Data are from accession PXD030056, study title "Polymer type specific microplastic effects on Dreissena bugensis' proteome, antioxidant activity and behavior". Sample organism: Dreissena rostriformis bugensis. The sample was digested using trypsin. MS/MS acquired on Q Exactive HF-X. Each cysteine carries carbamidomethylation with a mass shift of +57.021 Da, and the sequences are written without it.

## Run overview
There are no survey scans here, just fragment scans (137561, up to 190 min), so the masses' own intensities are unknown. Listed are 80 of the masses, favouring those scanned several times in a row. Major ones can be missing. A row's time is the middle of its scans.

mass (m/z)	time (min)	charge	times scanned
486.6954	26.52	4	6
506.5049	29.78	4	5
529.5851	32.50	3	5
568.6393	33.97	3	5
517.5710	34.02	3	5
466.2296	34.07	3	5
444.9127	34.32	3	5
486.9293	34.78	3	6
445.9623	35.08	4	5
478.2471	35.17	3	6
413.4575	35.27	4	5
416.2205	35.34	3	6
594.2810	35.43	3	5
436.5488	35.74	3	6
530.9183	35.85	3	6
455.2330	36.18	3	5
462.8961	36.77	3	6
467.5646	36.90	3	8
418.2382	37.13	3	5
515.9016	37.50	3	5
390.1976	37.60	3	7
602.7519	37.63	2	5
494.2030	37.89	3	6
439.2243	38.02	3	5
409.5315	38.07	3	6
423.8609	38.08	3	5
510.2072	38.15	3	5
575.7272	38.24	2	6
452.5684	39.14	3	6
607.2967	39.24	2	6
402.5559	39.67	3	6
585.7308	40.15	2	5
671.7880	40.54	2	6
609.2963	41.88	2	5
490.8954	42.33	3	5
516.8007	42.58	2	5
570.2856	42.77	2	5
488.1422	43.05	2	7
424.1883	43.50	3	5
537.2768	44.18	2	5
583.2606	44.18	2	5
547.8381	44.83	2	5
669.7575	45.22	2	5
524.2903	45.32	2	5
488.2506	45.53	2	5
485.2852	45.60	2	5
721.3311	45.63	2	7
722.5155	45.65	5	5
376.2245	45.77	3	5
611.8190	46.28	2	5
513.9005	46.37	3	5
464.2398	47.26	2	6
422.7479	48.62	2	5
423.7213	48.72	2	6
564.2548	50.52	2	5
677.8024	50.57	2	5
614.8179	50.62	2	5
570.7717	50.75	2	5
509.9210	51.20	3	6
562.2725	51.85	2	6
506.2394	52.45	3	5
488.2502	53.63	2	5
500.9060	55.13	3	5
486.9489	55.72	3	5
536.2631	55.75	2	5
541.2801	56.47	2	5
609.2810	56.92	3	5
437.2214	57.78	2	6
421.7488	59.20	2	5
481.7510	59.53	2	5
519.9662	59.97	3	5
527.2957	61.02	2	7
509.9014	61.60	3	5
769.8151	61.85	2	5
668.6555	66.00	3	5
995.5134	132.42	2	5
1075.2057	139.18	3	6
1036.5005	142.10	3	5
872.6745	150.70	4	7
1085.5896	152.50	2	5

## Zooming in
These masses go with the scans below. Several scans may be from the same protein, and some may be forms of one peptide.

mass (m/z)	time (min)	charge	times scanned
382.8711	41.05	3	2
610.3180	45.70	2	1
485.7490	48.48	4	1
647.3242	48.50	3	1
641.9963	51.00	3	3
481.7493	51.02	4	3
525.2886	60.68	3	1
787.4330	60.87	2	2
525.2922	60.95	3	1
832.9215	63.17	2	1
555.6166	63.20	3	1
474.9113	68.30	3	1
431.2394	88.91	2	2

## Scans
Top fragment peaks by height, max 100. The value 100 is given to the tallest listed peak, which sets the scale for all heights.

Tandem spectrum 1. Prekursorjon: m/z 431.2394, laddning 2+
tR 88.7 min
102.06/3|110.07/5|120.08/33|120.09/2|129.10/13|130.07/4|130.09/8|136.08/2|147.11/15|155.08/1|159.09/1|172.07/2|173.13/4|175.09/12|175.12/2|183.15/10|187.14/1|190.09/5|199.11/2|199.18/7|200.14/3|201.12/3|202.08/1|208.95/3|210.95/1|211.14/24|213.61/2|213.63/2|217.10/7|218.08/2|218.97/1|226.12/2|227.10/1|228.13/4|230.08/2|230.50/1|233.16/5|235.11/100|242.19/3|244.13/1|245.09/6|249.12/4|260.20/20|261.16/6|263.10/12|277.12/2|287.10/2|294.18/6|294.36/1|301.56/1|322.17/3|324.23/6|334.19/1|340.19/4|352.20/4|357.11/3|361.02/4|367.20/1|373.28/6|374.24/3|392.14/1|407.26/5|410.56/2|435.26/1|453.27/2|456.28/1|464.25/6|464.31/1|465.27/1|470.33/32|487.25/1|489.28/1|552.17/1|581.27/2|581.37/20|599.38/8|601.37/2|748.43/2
Peak identities: y1 +K at 147.11, y2 +I at 260.20, y3 +L at 373.28, y4 +P at 470.33, y5 +E at 599.38, b2 +DF at 263.10, b3 +E at 392.14, y1-H2O at 129.10, y1-NH3 at 130.09, y2-H2O at 242.19, y5-H2O at 581.37, b2-H2O at 245.09, a2 at 235.11, int. PL-CO at 183.15, int. EP-CO at 199.11, int. PL at 211.14, int. EP at 227.10, int. FE-CO at 249.12, int. FE at 277.12, int. EPL-H2O at 322.17, int. PLI at 324.23, int. EPL at 340.19, int. EPLI at 453.27, immonium E at 102.06, immonium F at 120.08
Putative peptide: DFEPLIK (99%)
Protein: Histidine kinase/HSP90-like ATPase domain-containing protein (DPMN_005153, A0A9D4MS56, Dreissena polymorpha)

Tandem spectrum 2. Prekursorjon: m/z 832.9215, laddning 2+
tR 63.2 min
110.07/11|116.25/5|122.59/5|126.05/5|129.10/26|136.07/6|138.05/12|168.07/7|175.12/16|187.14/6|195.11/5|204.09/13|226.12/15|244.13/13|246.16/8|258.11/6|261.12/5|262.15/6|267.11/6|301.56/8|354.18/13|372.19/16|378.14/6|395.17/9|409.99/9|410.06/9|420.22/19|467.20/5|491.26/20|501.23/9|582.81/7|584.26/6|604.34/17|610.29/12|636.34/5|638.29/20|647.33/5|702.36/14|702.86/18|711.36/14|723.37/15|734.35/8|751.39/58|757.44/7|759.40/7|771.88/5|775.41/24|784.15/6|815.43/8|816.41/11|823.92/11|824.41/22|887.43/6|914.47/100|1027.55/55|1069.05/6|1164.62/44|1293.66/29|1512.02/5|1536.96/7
Peak identities: y1 +R at 175.12, y2 +S at 262.15, y4 +GT at 420.22, y5 +A at 491.26, y6 +I at 604.34, y8 +YF at 914.47, y9 +I at 1027.55, y10 +H at 1164.62, y10++ at 582.81, y11 +E at 1293.66, y11++ at 647.33, y12++ +Q at 711.36, y13++ +K at 775.41, b2 +DK at 244.13, b3 +Q at 372.19, b4 +E at 501.23, b5 +H at 638.29, b6 +I at 751.39, b12++ at 702.36, y12-NH3++ at 702.86, b2-H2O at 226.12, b3-H2O at 354.18, b6-NH3 at 734.35, a5 at 610.29, p-H2O++ at 823.92, p-NH3++ at 824.41, int. EH at 267.11, int. QEH at 395.17, immonium H at 110.07, immonium Y at 136.07
Putative peptide: DKQEHIYFIAGTSR (99%)
Protein: Histidine kinase/HSP90-like ATPase domain-containing protein (DPMN_005153, A0A9D4MS56, Dreissena polymorpha)

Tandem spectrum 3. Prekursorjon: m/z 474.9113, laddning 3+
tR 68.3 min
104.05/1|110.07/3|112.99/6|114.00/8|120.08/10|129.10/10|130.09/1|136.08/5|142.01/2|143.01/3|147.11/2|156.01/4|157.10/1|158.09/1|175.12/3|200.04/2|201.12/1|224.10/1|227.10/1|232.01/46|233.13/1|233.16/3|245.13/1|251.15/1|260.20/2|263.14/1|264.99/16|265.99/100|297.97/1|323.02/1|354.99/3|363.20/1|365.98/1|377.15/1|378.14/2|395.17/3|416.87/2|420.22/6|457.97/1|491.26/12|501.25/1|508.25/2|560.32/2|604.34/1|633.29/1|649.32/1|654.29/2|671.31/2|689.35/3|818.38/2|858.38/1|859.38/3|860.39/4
Peak identities: y1 +R at 175.12, y3 +TS at 363.20, y4 +G at 420.22, y5 +A at 491.26, y6 +I at 604.34, b3 +QEH at 395.17, b4 +I at 508.25, b5 +Y at 671.31, b6 +F at 818.38, y1-NH3 at 158.09, y2-NH3 at 245.13, b3-H2O at 377.15, b3-NH3 at 378.14, b5-NH3 at 654.29, immonium H at 110.07, immonium F at 120.08, immonium Y at 136.08
Putative peptide: QEHIYFIAGTSR picked at isotope +1 (99%)
Protein: Histidine kinase/HSP90-like ATPase domain-containing protein (DPMN_005153, A0A9D4MS56, Dreissena polymorpha)

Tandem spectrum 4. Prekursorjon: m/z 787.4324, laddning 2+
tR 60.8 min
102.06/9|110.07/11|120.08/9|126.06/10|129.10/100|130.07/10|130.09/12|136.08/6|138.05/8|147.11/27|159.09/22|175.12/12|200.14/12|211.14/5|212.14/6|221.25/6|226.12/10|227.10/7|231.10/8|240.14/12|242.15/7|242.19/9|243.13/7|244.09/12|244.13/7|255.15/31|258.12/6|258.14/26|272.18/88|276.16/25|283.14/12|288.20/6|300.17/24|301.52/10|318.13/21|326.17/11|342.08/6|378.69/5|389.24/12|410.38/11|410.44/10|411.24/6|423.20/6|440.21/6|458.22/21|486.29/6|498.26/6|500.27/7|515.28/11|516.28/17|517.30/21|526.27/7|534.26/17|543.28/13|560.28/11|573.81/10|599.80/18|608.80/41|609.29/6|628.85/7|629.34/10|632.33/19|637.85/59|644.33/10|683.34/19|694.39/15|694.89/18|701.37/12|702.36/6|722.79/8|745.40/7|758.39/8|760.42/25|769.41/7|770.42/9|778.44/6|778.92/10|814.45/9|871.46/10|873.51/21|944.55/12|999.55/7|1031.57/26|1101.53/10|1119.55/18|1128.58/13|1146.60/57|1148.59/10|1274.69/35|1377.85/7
Peak identities: y1 +K at 147.11, y2 +E at 276.16, y3 +I at 389.24, y4 +Q at 517.30, y5 +D at 632.33, y6 +K at 760.42, y7 +L at 873.51, y8 +A at 944.55, y9 +S at 1031.57, y10 +D at 1146.60, y10++ at 573.81, y11 +K at 1274.69, y11++ at 637.85, y12++ +L at 694.39, b2 +WL at 300.17, b6 at 701.37, b7 +L at 814.45, y1-H2O at 129.10, y1-NH3 at 130.09, y2-H2O at 258.14, y4-NH3 at 500.27, y10-H2O at 1128.58, y11-H2O++ at 628.85, y11-NH3++ at 629.34, b3-NH3 at 411.24, b4-NH3 at 526.27, a2 at 272.18, p-H2O++ at 778.44, p-NH3++ at 778.92, int. QI at 242.15, int. LK at 242.19, int. IE at 243.13, int. DQ at 244.09, int. KD at 244.13, immonium E at 102.06, immonium W at 159.09, y12++ isotope at 694.89
Putative peptide: WLKDSALKDQIEK (99%)
Protein: Histidine kinase/HSP90-like ATPase domain-containing protein (DPMN_005153, A0A9D4MS56, Dreissena polymorpha)

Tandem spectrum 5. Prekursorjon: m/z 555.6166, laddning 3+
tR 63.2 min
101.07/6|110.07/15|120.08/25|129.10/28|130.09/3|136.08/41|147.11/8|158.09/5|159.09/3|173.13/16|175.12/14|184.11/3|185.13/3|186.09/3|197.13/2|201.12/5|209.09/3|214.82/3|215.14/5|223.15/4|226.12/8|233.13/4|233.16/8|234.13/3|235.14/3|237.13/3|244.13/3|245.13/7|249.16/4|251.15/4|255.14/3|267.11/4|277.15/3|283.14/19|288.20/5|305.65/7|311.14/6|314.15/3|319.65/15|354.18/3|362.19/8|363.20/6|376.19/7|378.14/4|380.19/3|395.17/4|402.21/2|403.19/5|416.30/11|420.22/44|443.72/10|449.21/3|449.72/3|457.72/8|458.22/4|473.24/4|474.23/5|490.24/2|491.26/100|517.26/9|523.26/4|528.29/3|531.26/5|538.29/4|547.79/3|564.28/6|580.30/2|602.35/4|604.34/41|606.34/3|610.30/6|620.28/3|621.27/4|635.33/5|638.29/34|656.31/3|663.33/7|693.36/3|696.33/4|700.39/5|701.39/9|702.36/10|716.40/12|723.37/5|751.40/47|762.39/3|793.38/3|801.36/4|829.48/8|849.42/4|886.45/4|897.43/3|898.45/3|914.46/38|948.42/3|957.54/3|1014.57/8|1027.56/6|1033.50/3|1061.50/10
The same neutral mass as scan 2, in a different charge state and at about the same time. The peaks in common include scan 2's b2, b5, y1, y4, y5, y6, y8 and y9.
Peak identities: y1 +R at 175.12, y3 +TS at 363.20, y4 +G at 420.22, y5 +A at 491.26, y6 +I at 604.34, y8 +YF at 914.46, y9 +I at 1027.56, b2 +DK at 244.13, b5 +QEH at 638.29, b5++ at 319.65, b6++ +I at 376.19, b7++ +Y at 457.72, b8 +F at 1061.50, b8++ at 531.26, y1-NH3 at 158.09, y2-NH3 at 245.13, y4-H2O at 402.21, y4-NH3 at 403.19, y5-H2O at 473.24, y5-NH3 at 474.23, y5-H2O++ at 237.13, b2-H2O at 226.12, b3-H2O at 354.18, b5-H2O at 620.28, b5-NH3 at 621.27, b5-NH3++ at 311.14, b7-NH3++ at 449.21, a5 at 610.30, a8 at 1033.50, int. IA at 185.13, int. HI-CO at 223.15, int. IY-CO at 249.16, int. HI at 251.15, int. EH at 267.11, int. IY at 277.15, int. EHI at 380.19, int. QEH at 395.17, int. KQEH at 523.26, immonium Q at 101.07, immonium H at 110.07, immonium F at 120.08, immonium Y at 136.08
Putative peptide: DKQEHIYFIAGTSR (99%)
Protein: Histidine kinase/HSP90-like ATPase domain-containing protein (DPMN_005153, A0A9D4MS56, Dreissena polymorpha)

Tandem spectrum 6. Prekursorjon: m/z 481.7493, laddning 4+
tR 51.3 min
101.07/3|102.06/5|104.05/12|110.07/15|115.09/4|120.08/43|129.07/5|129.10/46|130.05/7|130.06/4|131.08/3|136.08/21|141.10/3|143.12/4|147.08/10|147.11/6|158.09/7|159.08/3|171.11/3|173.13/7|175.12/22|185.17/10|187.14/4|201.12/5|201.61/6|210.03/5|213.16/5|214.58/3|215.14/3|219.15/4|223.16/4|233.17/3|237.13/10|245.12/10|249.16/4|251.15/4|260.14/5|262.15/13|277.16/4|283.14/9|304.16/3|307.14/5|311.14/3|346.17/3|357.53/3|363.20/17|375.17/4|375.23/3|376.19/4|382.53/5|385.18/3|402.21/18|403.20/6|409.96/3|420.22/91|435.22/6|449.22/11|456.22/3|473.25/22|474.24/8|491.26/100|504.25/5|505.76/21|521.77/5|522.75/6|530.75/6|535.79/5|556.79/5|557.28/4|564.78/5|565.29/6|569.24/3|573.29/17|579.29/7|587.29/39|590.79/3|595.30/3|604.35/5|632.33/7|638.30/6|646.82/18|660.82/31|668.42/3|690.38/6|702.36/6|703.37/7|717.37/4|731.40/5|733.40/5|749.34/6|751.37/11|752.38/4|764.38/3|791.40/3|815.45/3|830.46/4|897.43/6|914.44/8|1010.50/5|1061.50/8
Relative to scan 2, this peptide measures about 259.14 Da heavier. Recurring here: that scan's y1, y2, y4 and y5. Moved by the same mass: that scan's b5 to 897.43 (b7 here).
Peak identities: y1 +R at 175.12, y2 +S at 262.15, y3 +T at 363.20, y4 +G at 420.22, y5 +A at 491.26, b2 +MK at 260.14, b3 +D at 375.17, b7 at 897.43, b7++ at 449.22, b8 +I at 1010.50, b8++ at 505.76, b9++ +Y at 587.29, b10++ +F at 660.82, b11++ +I at 717.37, y1-NH3 at 158.09, y2-NH3 at 245.12, y3-NH3 at 346.17, y4-H2O at 402.21, y4-H2O++ at 201.61, y5-H2O at 473.25, y5-H2O++ at 237.13, y7-H2O at 733.40, y12-H2O++ at 702.36, int. AG at 129.07, int. GT-CO at 131.08, int. GT at 159.08, int. HI-CO at 223.16, int. HI at 251.15, int. YF-CO at 283.14, int. YF at 311.14, immonium Q at 101.07, immonium E at 102.06, immonium M at 104.05, immonium H at 110.07, immonium F at 120.08, immonium Y at 136.08
Putative peptide: MKDKQEHIYFIAGTSR (98%)
Protein: Histidine kinase/HSP90-like ATPase domain-containing protein (DPMN_005153, A0A9D4MS56, Dreissena polymorpha)

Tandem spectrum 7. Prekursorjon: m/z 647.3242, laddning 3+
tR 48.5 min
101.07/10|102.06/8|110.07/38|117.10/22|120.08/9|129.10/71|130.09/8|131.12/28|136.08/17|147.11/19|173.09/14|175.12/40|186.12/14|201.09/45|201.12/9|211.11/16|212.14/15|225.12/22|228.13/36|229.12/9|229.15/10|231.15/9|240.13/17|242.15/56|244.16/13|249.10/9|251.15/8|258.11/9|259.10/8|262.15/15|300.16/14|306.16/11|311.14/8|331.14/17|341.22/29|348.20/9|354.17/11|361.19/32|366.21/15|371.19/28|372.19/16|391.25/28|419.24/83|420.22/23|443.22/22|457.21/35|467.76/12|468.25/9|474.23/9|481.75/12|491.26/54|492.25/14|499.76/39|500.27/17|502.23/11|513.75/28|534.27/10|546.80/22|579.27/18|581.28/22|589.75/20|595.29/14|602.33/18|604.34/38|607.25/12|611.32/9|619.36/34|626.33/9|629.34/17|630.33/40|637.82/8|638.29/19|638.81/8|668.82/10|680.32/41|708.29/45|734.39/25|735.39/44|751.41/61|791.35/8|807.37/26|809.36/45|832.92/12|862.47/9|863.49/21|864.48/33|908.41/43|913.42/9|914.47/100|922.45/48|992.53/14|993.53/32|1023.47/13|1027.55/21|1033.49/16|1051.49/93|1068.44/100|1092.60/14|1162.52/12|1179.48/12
Relative to scan 6, the neutral mass is about 15.98 Da heavier. Recurring here: scan 6's y1, y2, y4 and y5. Moved by the same mass, divided by the ion's charge: that scan's b7 to 913.42, b7++ to 457.21, b8++ to 513.75, b9++ to 595.29, b10++ to 668.82.
Peak identities: y1 +R at 175.12, y2 +S at 262.15, y4 +GT at 420.22, y5 +A at 491.26, y6 +I at 604.34, y7 +F at 751.41, y8 +Y at 914.47, y9 +I at 1027.55, y14++ at 832.92, b7 at 913.42, b7++ at 457.21, b8++ +I at 513.75, b9++ +Y at 595.29, b10++ +F at 668.82, y5-NH3 at 474.23, y7-NH3 at 734.39, y11-NH3++ at 638.81, b2-CH4SO at 212.14, b4-NH3 at 502.23, int. IAG at 242.15, int. DKQ at 372.19, immonium Q at 101.07, immonium E at 102.06, immonium H at 110.07, immonium F at 120.08, immonium Y at 136.08
Putative peptide: M[Oxidation]KDKQEHIYFIAGTSR (99%)
Protein: Histidine kinase/HSP90-like ATPase domain-containing protein (DPMN_005153, A0A9D4MS56, Dreissena polymorpha)

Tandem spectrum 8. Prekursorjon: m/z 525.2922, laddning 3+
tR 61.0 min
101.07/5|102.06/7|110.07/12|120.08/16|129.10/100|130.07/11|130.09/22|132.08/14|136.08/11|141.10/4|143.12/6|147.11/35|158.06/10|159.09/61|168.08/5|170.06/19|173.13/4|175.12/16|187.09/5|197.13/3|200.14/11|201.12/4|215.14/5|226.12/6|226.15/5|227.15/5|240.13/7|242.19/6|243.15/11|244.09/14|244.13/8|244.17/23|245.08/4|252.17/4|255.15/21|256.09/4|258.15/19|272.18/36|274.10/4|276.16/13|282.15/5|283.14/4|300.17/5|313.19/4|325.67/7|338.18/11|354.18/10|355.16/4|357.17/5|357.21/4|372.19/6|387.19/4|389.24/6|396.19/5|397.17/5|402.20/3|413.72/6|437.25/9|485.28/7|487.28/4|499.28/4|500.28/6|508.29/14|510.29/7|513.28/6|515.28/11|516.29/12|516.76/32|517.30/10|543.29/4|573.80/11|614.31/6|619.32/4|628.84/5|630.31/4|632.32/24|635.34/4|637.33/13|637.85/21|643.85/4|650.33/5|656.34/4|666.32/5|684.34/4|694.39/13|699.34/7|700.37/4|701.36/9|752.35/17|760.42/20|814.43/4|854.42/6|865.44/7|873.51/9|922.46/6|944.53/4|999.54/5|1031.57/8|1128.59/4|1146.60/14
Same neutral mass as scan 4, in a different charge state and at about the same time. Shared peaks include scan 4's y5, y6, y7, y9, y10, y10++, y11++ and y12++.
Peak identities: y1 +K at 147.11, y2 +E at 276.16, y3 +I at 389.24, y4 +Q at 517.30, y5 +D at 632.32, y6 +K at 760.42, y7 +L at 873.51, y7++ at 437.25, y8 +A at 944.53, y9 +S at 1031.57, y9++ at 516.29, y10 +D at 1146.60, y10++ at 573.80, y11++ +K at 637.85, y12++ +L at 694.39, b2 +WL at 300.17, b4 +KD at 543.29, b6 +SA at 701.36, b7 +L at 814.43, y1-H2O at 129.10, y1-NH3 at 130.09, y2-H2O at 258.15, y4-H2O at 499.28, y4-NH3 at 500.28, y5-H2O at 614.31, y10-H2O at 1128.59, y11-H2O++ at 628.84, b6-NH3 at 684.34, a2 at 272.18, int. DSA-H2O at 256.09, int. DSA at 274.10, int. LKD at 357.21, int. DSAL at 387.19, int. KDSA at 402.20, immonium Q at 101.07, immonium E at 102.06, immonium W at 159.09
Putative peptide: WLKDSALKDQIEK (99%)
Protein: Histidine kinase/HSP90-like ATPase domain-containing protein (DPMN_005153, A0A9D4MS56, Dreissena polymorpha)

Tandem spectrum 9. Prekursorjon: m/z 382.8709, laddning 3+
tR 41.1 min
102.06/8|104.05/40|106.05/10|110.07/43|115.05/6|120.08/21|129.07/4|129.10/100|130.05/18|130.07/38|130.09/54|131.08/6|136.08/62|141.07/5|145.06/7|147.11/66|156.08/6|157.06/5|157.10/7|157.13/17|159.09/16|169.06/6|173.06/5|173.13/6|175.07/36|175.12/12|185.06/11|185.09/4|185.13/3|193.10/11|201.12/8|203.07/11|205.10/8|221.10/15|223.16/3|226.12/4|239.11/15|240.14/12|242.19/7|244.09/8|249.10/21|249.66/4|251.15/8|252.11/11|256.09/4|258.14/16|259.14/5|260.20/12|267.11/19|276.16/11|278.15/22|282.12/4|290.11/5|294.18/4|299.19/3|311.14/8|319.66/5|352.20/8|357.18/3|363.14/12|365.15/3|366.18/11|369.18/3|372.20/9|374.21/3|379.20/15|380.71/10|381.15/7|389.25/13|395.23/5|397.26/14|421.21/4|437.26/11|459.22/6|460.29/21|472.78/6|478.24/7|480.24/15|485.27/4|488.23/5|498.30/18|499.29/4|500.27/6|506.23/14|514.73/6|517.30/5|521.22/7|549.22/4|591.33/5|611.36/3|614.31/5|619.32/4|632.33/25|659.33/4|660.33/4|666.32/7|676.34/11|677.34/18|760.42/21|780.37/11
Compared with scan 4, this peptide measures about 427.26 Da lighter. Shared peaks include scan 4's y1, y2, y4, y5 and y6.
Peak identities: y1 +K at 147.11, y2 +E at 276.16, y4 +QI at 517.30, y5 +D at 632.33, y6 +K at 760.42, y6++ at 380.71, y7++ +L at 437.26, y8++ +A at 472.78, b2 +DS at 203.07, b5++ +ALK at 258.14, y1-H2O at 129.10, y1-NH3 at 130.09, y4-H2O at 499.29, y4-NH3 at 500.27, y5-H2O at 614.31, y6-NH3++ at 372.20, b2-H2O at 185.06, b3-H2O at 256.09, b4-H2O at 369.18, a2 at 175.07, int. DQI at 357.18, int. LKDQ at 485.27, immonium E at 102.06
Putative peptide: DSALKDQIEK (99%)
Protein: Histidine kinase/HSP90-like ATPase domain-containing protein (DPMN_005153, A0A9D4MS56, Dreissena polymorpha)

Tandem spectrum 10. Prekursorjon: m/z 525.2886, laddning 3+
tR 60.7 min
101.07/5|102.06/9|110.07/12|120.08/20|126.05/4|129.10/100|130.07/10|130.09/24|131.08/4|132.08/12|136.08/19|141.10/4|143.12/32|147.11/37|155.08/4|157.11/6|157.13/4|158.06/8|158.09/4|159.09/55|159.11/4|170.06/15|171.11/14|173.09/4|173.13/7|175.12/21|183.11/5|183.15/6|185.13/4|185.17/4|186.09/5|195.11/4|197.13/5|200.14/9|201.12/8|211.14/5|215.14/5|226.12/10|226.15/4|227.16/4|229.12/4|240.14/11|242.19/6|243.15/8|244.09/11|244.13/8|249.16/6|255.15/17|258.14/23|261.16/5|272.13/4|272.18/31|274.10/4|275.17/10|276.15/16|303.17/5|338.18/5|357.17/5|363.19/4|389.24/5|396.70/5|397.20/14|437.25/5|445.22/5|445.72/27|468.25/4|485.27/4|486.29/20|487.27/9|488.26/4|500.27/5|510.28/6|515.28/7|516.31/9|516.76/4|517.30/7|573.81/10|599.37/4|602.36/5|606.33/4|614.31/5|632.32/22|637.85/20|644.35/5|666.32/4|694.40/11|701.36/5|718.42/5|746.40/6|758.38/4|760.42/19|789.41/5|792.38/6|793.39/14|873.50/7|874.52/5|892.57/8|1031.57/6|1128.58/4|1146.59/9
The same neutral mass as scan 4, at another charge and at about the same time. Shared peaks include that scan's y5, y6, y7, y9, y10, y10++, y11++ and y12++.
Peak identities: y1 +K at 147.11, y2 +E at 276.15, y3 +I at 389.24, y4 +Q at 517.30, y5 +D at 632.32, y6 +K at 760.42, y7 +L at 873.50, y7++ at 437.25, y9 +SA at 1031.57, y10 +D at 1146.59, y10++ at 573.81, y11++ +K at 637.85, y12++ +L at 694.40, b6 at 701.36, y1-H2O at 129.10, y1-NH3 at 130.09, y2-H2O at 258.14, y4-NH3 at 500.27, y5-H2O at 614.31, y10-H2O at 1128.58, a2 at 272.18, int. DSA at 274.10, int. DQI at 357.17, int. LKDQ at 485.27, immonium Q at 101.07, immonium E at 102.06, immonium W at 159.09
Putative peptide: WLKDSALKDQIEK (99%)
Protein: Histidine kinase/HSP90-like ATPase domain-containing protein (DPMN_005153, A0A9D4MS56, Dreissena polymorpha)

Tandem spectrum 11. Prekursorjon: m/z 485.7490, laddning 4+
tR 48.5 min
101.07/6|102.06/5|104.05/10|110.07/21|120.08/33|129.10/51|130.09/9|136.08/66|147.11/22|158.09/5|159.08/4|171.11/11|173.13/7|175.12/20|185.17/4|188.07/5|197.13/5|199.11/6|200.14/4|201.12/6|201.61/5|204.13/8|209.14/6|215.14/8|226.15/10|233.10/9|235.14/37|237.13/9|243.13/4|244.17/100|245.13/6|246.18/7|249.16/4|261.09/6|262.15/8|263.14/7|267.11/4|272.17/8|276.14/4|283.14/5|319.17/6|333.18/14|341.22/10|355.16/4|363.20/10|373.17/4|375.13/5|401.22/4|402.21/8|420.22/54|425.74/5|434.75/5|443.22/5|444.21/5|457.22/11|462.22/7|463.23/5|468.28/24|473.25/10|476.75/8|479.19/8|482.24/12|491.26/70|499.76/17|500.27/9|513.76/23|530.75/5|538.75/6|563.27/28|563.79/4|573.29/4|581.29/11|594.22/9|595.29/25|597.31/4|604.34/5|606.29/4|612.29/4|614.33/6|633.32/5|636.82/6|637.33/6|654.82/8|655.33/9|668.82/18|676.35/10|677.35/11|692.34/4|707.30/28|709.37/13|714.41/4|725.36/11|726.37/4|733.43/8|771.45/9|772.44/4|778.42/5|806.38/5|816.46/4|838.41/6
Same neutral mass as scan 7, in a different charge state and at about the same time. Shared peaks include that scan's b8++, b9++, b10++, y1, y2, y4, y5 and y6.
Peak identities: y1 +R at 175.12, y2 +S at 262.15, y3 +T at 363.20, y4 +G at 420.22, y5 +A at 491.26, y6 +I at 604.34, b2 +M[Oxidation]K at 276.14, b7++ at 457.22, b8++ +I at 513.76, b9++ +Y at 595.29, b10++ +F at 668.82, b11++ +I at 725.36, y1-NH3 at 158.09, y2-NH3 at 245.13, y4-H2O at 402.21, y4-H2O++ at 201.61, y5-H2O at 473.25, y5-H2O++ at 237.13, immonium Q at 101.07, immonium E at 102.06, immonium M at 104.05, immonium H at 110.07, immonium F at 120.08, immonium Y at 136.08
Putative peptide: M[Oxidation]KDKQEHIYFIAGTSR (98%)
Protein: Histidine kinase/HSP90-like ATPase domain-containing protein (DPMN_005153, A0A9D4MS56, Dreissena polymorpha)

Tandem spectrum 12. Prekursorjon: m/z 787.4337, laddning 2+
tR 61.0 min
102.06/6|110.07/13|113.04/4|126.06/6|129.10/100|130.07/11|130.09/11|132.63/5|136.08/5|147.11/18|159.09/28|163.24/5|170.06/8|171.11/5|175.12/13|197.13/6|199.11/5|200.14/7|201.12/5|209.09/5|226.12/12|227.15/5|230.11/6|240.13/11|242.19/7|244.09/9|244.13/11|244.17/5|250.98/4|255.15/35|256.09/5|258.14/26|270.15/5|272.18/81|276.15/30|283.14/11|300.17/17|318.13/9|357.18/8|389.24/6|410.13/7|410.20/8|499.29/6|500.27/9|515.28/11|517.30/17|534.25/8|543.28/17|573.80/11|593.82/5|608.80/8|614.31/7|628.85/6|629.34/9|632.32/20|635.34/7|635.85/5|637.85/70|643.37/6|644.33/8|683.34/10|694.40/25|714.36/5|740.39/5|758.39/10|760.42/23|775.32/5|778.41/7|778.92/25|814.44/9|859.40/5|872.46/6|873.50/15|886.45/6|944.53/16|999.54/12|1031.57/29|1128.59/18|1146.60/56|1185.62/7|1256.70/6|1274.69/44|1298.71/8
The same neutral mass as scan 8, in a different charge state and at about the same time. Recurring here: scan 8's y6, y7, y8, y9, y10, y10++, y11++ and y12++.
Peak identities: y1 +K at 147.11, y2 +E at 276.15, y3 +I at 389.24, y4 +Q at 517.30, y5 +D at 632.32, y6 +K at 760.42, y7 +L at 873.50, y8 +A at 944.53, y9 +S at 1031.57, y10 +D at 1146.60, y10++ at 573.80, y11 +K at 1274.69, y11++ at 637.85, y12++ +L at 694.40, b2 +WL at 300.17, b4 +KD at 543.28, b7 +SAL at 814.44, b10 +KDQ at 1185.62, b11 +I at 1298.71, y1-H2O at 129.10, y1-NH3 at 130.09, y2-H2O at 258.14, y4-H2O at 499.29, y4-NH3 at 500.27, y5-H2O at 614.31, y10-H2O at 1128.59, y11-H2O at 1256.70, y11-H2O++ at 628.85, y11-NH3++ at 629.34, b6-H2O at 683.34, a2 at 272.18, p-H2O++ at 778.41, p-NH3++ at 778.92, int. LK at 242.19, int. DQ at 244.09, int. KD at 244.13, int. DQI at 357.18, immonium E at 102.06, immonium W at 159.09
Putative peptide: WLKDSALKDQIEK (99%)
Protein: Histidine kinase/HSP90-like ATPase domain-containing protein (DPMN_005153, A0A9D4MS56, Dreissena polymorpha)

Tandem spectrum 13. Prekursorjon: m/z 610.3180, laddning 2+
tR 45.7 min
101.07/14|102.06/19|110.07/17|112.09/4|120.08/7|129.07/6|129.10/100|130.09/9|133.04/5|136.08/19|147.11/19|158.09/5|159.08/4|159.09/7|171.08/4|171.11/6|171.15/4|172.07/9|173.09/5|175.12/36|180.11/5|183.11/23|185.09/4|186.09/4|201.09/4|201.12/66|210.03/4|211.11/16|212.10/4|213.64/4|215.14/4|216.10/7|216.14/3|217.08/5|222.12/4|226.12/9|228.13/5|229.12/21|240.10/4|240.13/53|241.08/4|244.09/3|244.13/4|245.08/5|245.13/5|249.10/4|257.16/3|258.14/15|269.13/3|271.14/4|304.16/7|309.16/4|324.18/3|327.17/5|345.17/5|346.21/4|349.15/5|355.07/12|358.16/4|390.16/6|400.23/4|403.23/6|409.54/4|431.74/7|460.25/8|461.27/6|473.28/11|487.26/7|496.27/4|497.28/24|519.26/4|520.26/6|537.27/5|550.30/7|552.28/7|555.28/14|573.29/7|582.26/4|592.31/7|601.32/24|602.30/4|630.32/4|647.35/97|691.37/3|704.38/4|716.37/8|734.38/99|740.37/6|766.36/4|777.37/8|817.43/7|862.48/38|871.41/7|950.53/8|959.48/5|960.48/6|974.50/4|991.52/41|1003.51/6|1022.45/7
Peak identities: y1 +R at 175.12, y2 +E at 304.16, y3 +V at 403.23, y4 +F at 550.30, y5 +P at 647.35, y5++ at 324.18, y6 +S at 734.38, y7 +K at 862.48, y7++ at 431.74, y8 +E at 991.52, y8++ at 496.27, b2 +EV at 229.12, b3 +E at 358.16, b5 +KS at 573.29, y1-NH3 at 158.09, y5-NH3 at 630.32, y6-H2O at 716.37, y8-NH3 at 974.50, y8-H2O++ at 487.26, b2-H2O at 211.11, b5-H2O at 555.28, a1 at 102.06, a2 at 201.12, p-H2O++ at 601.32, int. SP at 185.09, int. KS at 216.14, int. EK-H2O at 240.13, int. PF at 245.13, int. EK at 258.14, int. EKS-H2O at 327.17, int. EKS at 345.17, int. KSPF at 460.25, immonium R-NH3 at 112.09, immonium F at 120.08
Putative peptide: EVEKSPFVER (99%)
Protein: Histidine kinase/HSP90-like ATPase domain-containing protein (DPMN_005153, A0A9D4MS56, Dreissena polymorpha)

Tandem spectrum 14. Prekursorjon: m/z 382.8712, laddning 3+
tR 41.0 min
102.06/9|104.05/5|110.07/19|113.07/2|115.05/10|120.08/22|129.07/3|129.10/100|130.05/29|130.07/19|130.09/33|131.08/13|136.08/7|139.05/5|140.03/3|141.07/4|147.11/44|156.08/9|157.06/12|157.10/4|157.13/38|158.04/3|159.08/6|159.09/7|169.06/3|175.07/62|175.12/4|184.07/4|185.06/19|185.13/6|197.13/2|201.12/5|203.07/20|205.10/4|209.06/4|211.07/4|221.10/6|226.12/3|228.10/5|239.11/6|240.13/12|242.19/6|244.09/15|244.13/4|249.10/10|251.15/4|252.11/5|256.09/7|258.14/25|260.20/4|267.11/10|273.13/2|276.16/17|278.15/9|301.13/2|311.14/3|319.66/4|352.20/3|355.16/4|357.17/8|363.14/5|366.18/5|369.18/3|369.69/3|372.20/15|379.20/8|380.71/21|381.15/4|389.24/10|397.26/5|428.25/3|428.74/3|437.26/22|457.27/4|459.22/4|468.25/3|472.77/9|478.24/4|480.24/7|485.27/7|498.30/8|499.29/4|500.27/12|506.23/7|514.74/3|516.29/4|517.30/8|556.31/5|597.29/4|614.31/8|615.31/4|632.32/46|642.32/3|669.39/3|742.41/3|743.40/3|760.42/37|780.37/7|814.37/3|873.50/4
Same precursor as scan 9 and at about the same time. The peaks in common include scan 9's y1, y2, y4, y5, y6, y6++, y7++ and y8++.
Peak identities: y1 +K at 147.11, y2 +E at 276.16, y3 +I at 389.24, y4 +Q at 517.30, y5 +D at 632.32, y6 +K at 760.42, y6++ at 380.71, y7 +L at 873.50, y7++ at 437.26, y8++ +A at 472.77, y9++ +S at 516.29, b2 +DS at 203.07, b5++ +ALK at 258.14, y1-H2O at 129.10, y1-NH3 at 130.09, y4-H2O at 499.29, y4-NH3 at 500.27, y5-H2O at 614.31, y6-H2O at 742.41, y6-NH3 at 743.40, y6-NH3++ at 372.20, y7-H2O++ at 428.25, y7-NH3++ at 428.74, b2-H2O at 185.06, b3-H2O at 256.09, b4-H2O at 369.18, a2 at 175.07, int. SA-CO at 131.08, int. SA-H2O at 141.07, int. AL-CO at 157.13, int. SA at 159.08, int. AL at 185.13, int. LK at 242.19, int. DQ at 244.09, int. KD at 244.13, int. LKDQ at 485.27, immonium E at 102.06
Putative peptide: DSALKDQIEK (99%)
Protein: Histidine kinase/HSP90-like ATPase domain-containing protein (DPMN_005153, A0A9D4MS56, Dreissena polymorpha)

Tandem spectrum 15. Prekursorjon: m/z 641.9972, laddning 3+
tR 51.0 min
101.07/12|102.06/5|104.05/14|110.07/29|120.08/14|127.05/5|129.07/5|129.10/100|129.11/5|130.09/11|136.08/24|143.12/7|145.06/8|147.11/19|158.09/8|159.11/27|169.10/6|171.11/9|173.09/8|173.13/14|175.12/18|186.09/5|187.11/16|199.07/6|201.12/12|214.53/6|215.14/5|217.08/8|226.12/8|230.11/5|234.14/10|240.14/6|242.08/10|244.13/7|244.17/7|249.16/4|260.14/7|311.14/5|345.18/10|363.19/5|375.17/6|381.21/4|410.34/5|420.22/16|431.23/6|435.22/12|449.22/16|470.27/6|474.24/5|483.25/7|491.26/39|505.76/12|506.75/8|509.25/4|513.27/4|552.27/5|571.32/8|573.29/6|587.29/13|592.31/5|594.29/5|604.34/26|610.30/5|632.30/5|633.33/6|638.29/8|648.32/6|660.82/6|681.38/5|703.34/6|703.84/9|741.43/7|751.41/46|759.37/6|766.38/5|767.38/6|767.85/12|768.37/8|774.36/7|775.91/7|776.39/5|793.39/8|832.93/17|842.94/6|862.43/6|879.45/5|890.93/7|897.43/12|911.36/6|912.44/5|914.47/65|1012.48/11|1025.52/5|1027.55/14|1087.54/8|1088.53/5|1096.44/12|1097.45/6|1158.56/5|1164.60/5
The same neutral mass as scan 6, at another charge and at about the same time. Shared peaks include that scan's b7, b7++, b8++, b9++, b10++, y1, y4 and y5.
Peak identities: y1 +R at 175.12, y4 +GTS at 420.22, y5 +A at 491.26, y6 +I at 604.34, y7 +F at 751.41, y8 +Y at 914.47, y9 +I at 1027.55, y10 +H at 1164.60, y14++ at 832.93, b2 +MK at 260.14, b3 +D at 375.17, b7 at 897.43, b7++ at 449.22, b8++ +I at 505.76, b9++ +Y at 587.29, b10++ +F at 660.82, y1-NH3 at 158.09, y5-NH3 at 474.24, int. AGT at 230.11, immonium Q at 101.07, immonium E at 102.06, immonium M at 104.05, immonium H at 110.07, immonium F at 120.08, immonium R at 129.11, immonium Y at 136.08
Putative peptide: MKDKQEHIYFIAGTSR (99%)
Protein: Histidine kinase/HSP90-like ATPase domain-containing protein (DPMN_005153, A0A9D4MS56, Dreissena polymorpha)

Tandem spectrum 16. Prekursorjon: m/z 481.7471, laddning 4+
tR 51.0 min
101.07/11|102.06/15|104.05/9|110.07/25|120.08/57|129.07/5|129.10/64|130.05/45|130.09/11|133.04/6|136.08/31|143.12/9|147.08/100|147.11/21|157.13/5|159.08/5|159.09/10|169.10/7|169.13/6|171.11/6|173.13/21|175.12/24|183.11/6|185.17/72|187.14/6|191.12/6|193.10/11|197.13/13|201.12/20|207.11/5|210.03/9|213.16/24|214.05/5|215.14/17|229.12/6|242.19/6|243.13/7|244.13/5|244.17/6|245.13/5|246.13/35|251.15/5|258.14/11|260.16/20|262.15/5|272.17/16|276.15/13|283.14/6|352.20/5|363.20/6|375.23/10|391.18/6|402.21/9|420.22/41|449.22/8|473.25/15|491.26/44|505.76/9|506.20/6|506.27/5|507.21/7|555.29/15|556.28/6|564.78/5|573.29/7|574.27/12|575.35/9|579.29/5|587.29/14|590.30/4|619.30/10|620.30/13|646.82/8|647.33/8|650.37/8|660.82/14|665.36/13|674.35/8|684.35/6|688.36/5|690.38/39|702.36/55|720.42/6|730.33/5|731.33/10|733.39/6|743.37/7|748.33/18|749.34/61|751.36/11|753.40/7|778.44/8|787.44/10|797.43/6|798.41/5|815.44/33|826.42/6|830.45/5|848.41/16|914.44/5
Same precursor as scan 6 and at about the same time. The peaks in common include that scan's b8++, b9++, b10++, y1, y2, y3, y4 and y5.
Peak identities: y1 +R at 175.12, y2 +S at 262.15, y3 +T at 363.20, y4 +G at 420.22, y5 +A at 491.26, y11++ at 647.33, b7++ at 449.22, b8++ +I at 505.76, b9++ +Y at 587.29, b10++ +F at 660.82, y2-NH3 at 245.13, y4-H2O at 402.21, y5-H2O at 473.25, y12-H2O++ at 702.36, b4-H2O++ at 243.13, immonium Q at 101.07, immonium E at 102.06, immonium M at 104.05, immonium H at 110.07, immonium F at 120.08, immonium Y at 136.08
Putative peptide: MKDKQEHIYFIAGTSR (99%)
Protein: Histidine kinase/HSP90-like ATPase domain-containing protein (DPMN_005153, A0A9D4MS56, Dreissena polymorpha)

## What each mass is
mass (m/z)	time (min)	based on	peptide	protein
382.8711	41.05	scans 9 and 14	DSALKDQIEK	Histidine kinase/HSP90-like ATPase domain-containing protein (A0A9D4MS56)
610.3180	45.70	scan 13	EVEKSPFVER	Histidine kinase/HSP90-like ATPase domain-containing protein (A0A9D4MS56)
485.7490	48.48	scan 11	M[Oxidation]KDKQEHIYFIAGTSR	Histidine kinase/HSP90-like ATPase domain-containing protein (A0A9D4MS56)
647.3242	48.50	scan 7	M[Oxidation]KDKQEHIYFIAGTSR	Histidine kinase/HSP90-like ATPase domain-containing protein (A0A9D4MS56)
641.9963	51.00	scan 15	MKDKQEHIYFIAGTSR	Histidine kinase/HSP90-like ATPase domain-containing protein (A0A9D4MS56)
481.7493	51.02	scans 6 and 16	MKDKQEHIYFIAGTSR	Histidine kinase/HSP90-like ATPase domain-containing protein (A0A9D4MS56)
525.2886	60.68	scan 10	WLKDSALKDQIEK	Histidine kinase/HSP90-like ATPase domain-containing protein (A0A9D4MS56)
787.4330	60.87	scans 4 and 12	WLKDSALKDQIEK	Histidine kinase/HSP90-like ATPase domain-containing protein (A0A9D4MS56)
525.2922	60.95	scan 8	WLKDSALKDQIEK	Histidine kinase/HSP90-like ATPase domain-containing protein (A0A9D4MS56)
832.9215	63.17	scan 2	DKQEHIYFIAGTSR	Histidine kinase/HSP90-like ATPase domain-containing protein (A0A9D4MS56)
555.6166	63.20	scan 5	DKQEHIYFIAGTSR	Histidine kinase/HSP90-like ATPase domain-containing protein (A0A9D4MS56)
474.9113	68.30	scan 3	QEHIYFIAGTSR picked at isotope +1	Histidine kinase/HSP90-like ATPase domain-containing protein (A0A9D4MS56)
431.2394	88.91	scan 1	DFEPLIK	Histidine kinase/HSP90-like ATPase domain-containing protein (A0A9D4MS56)

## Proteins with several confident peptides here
- Scans 1, 2, 3, 4, 5, 6, 7, 8, 9, 10, 11, 12, 13, 14, 15 and 16: 7 peptides of Histidine kinase/HSP90-like ATPase domain-containing protein (DPMN_005153, A0A9D4MS56, Dreissena polymorpha). These scans cover residues 531-546, 548-557 and 614-633 of its 798 residues.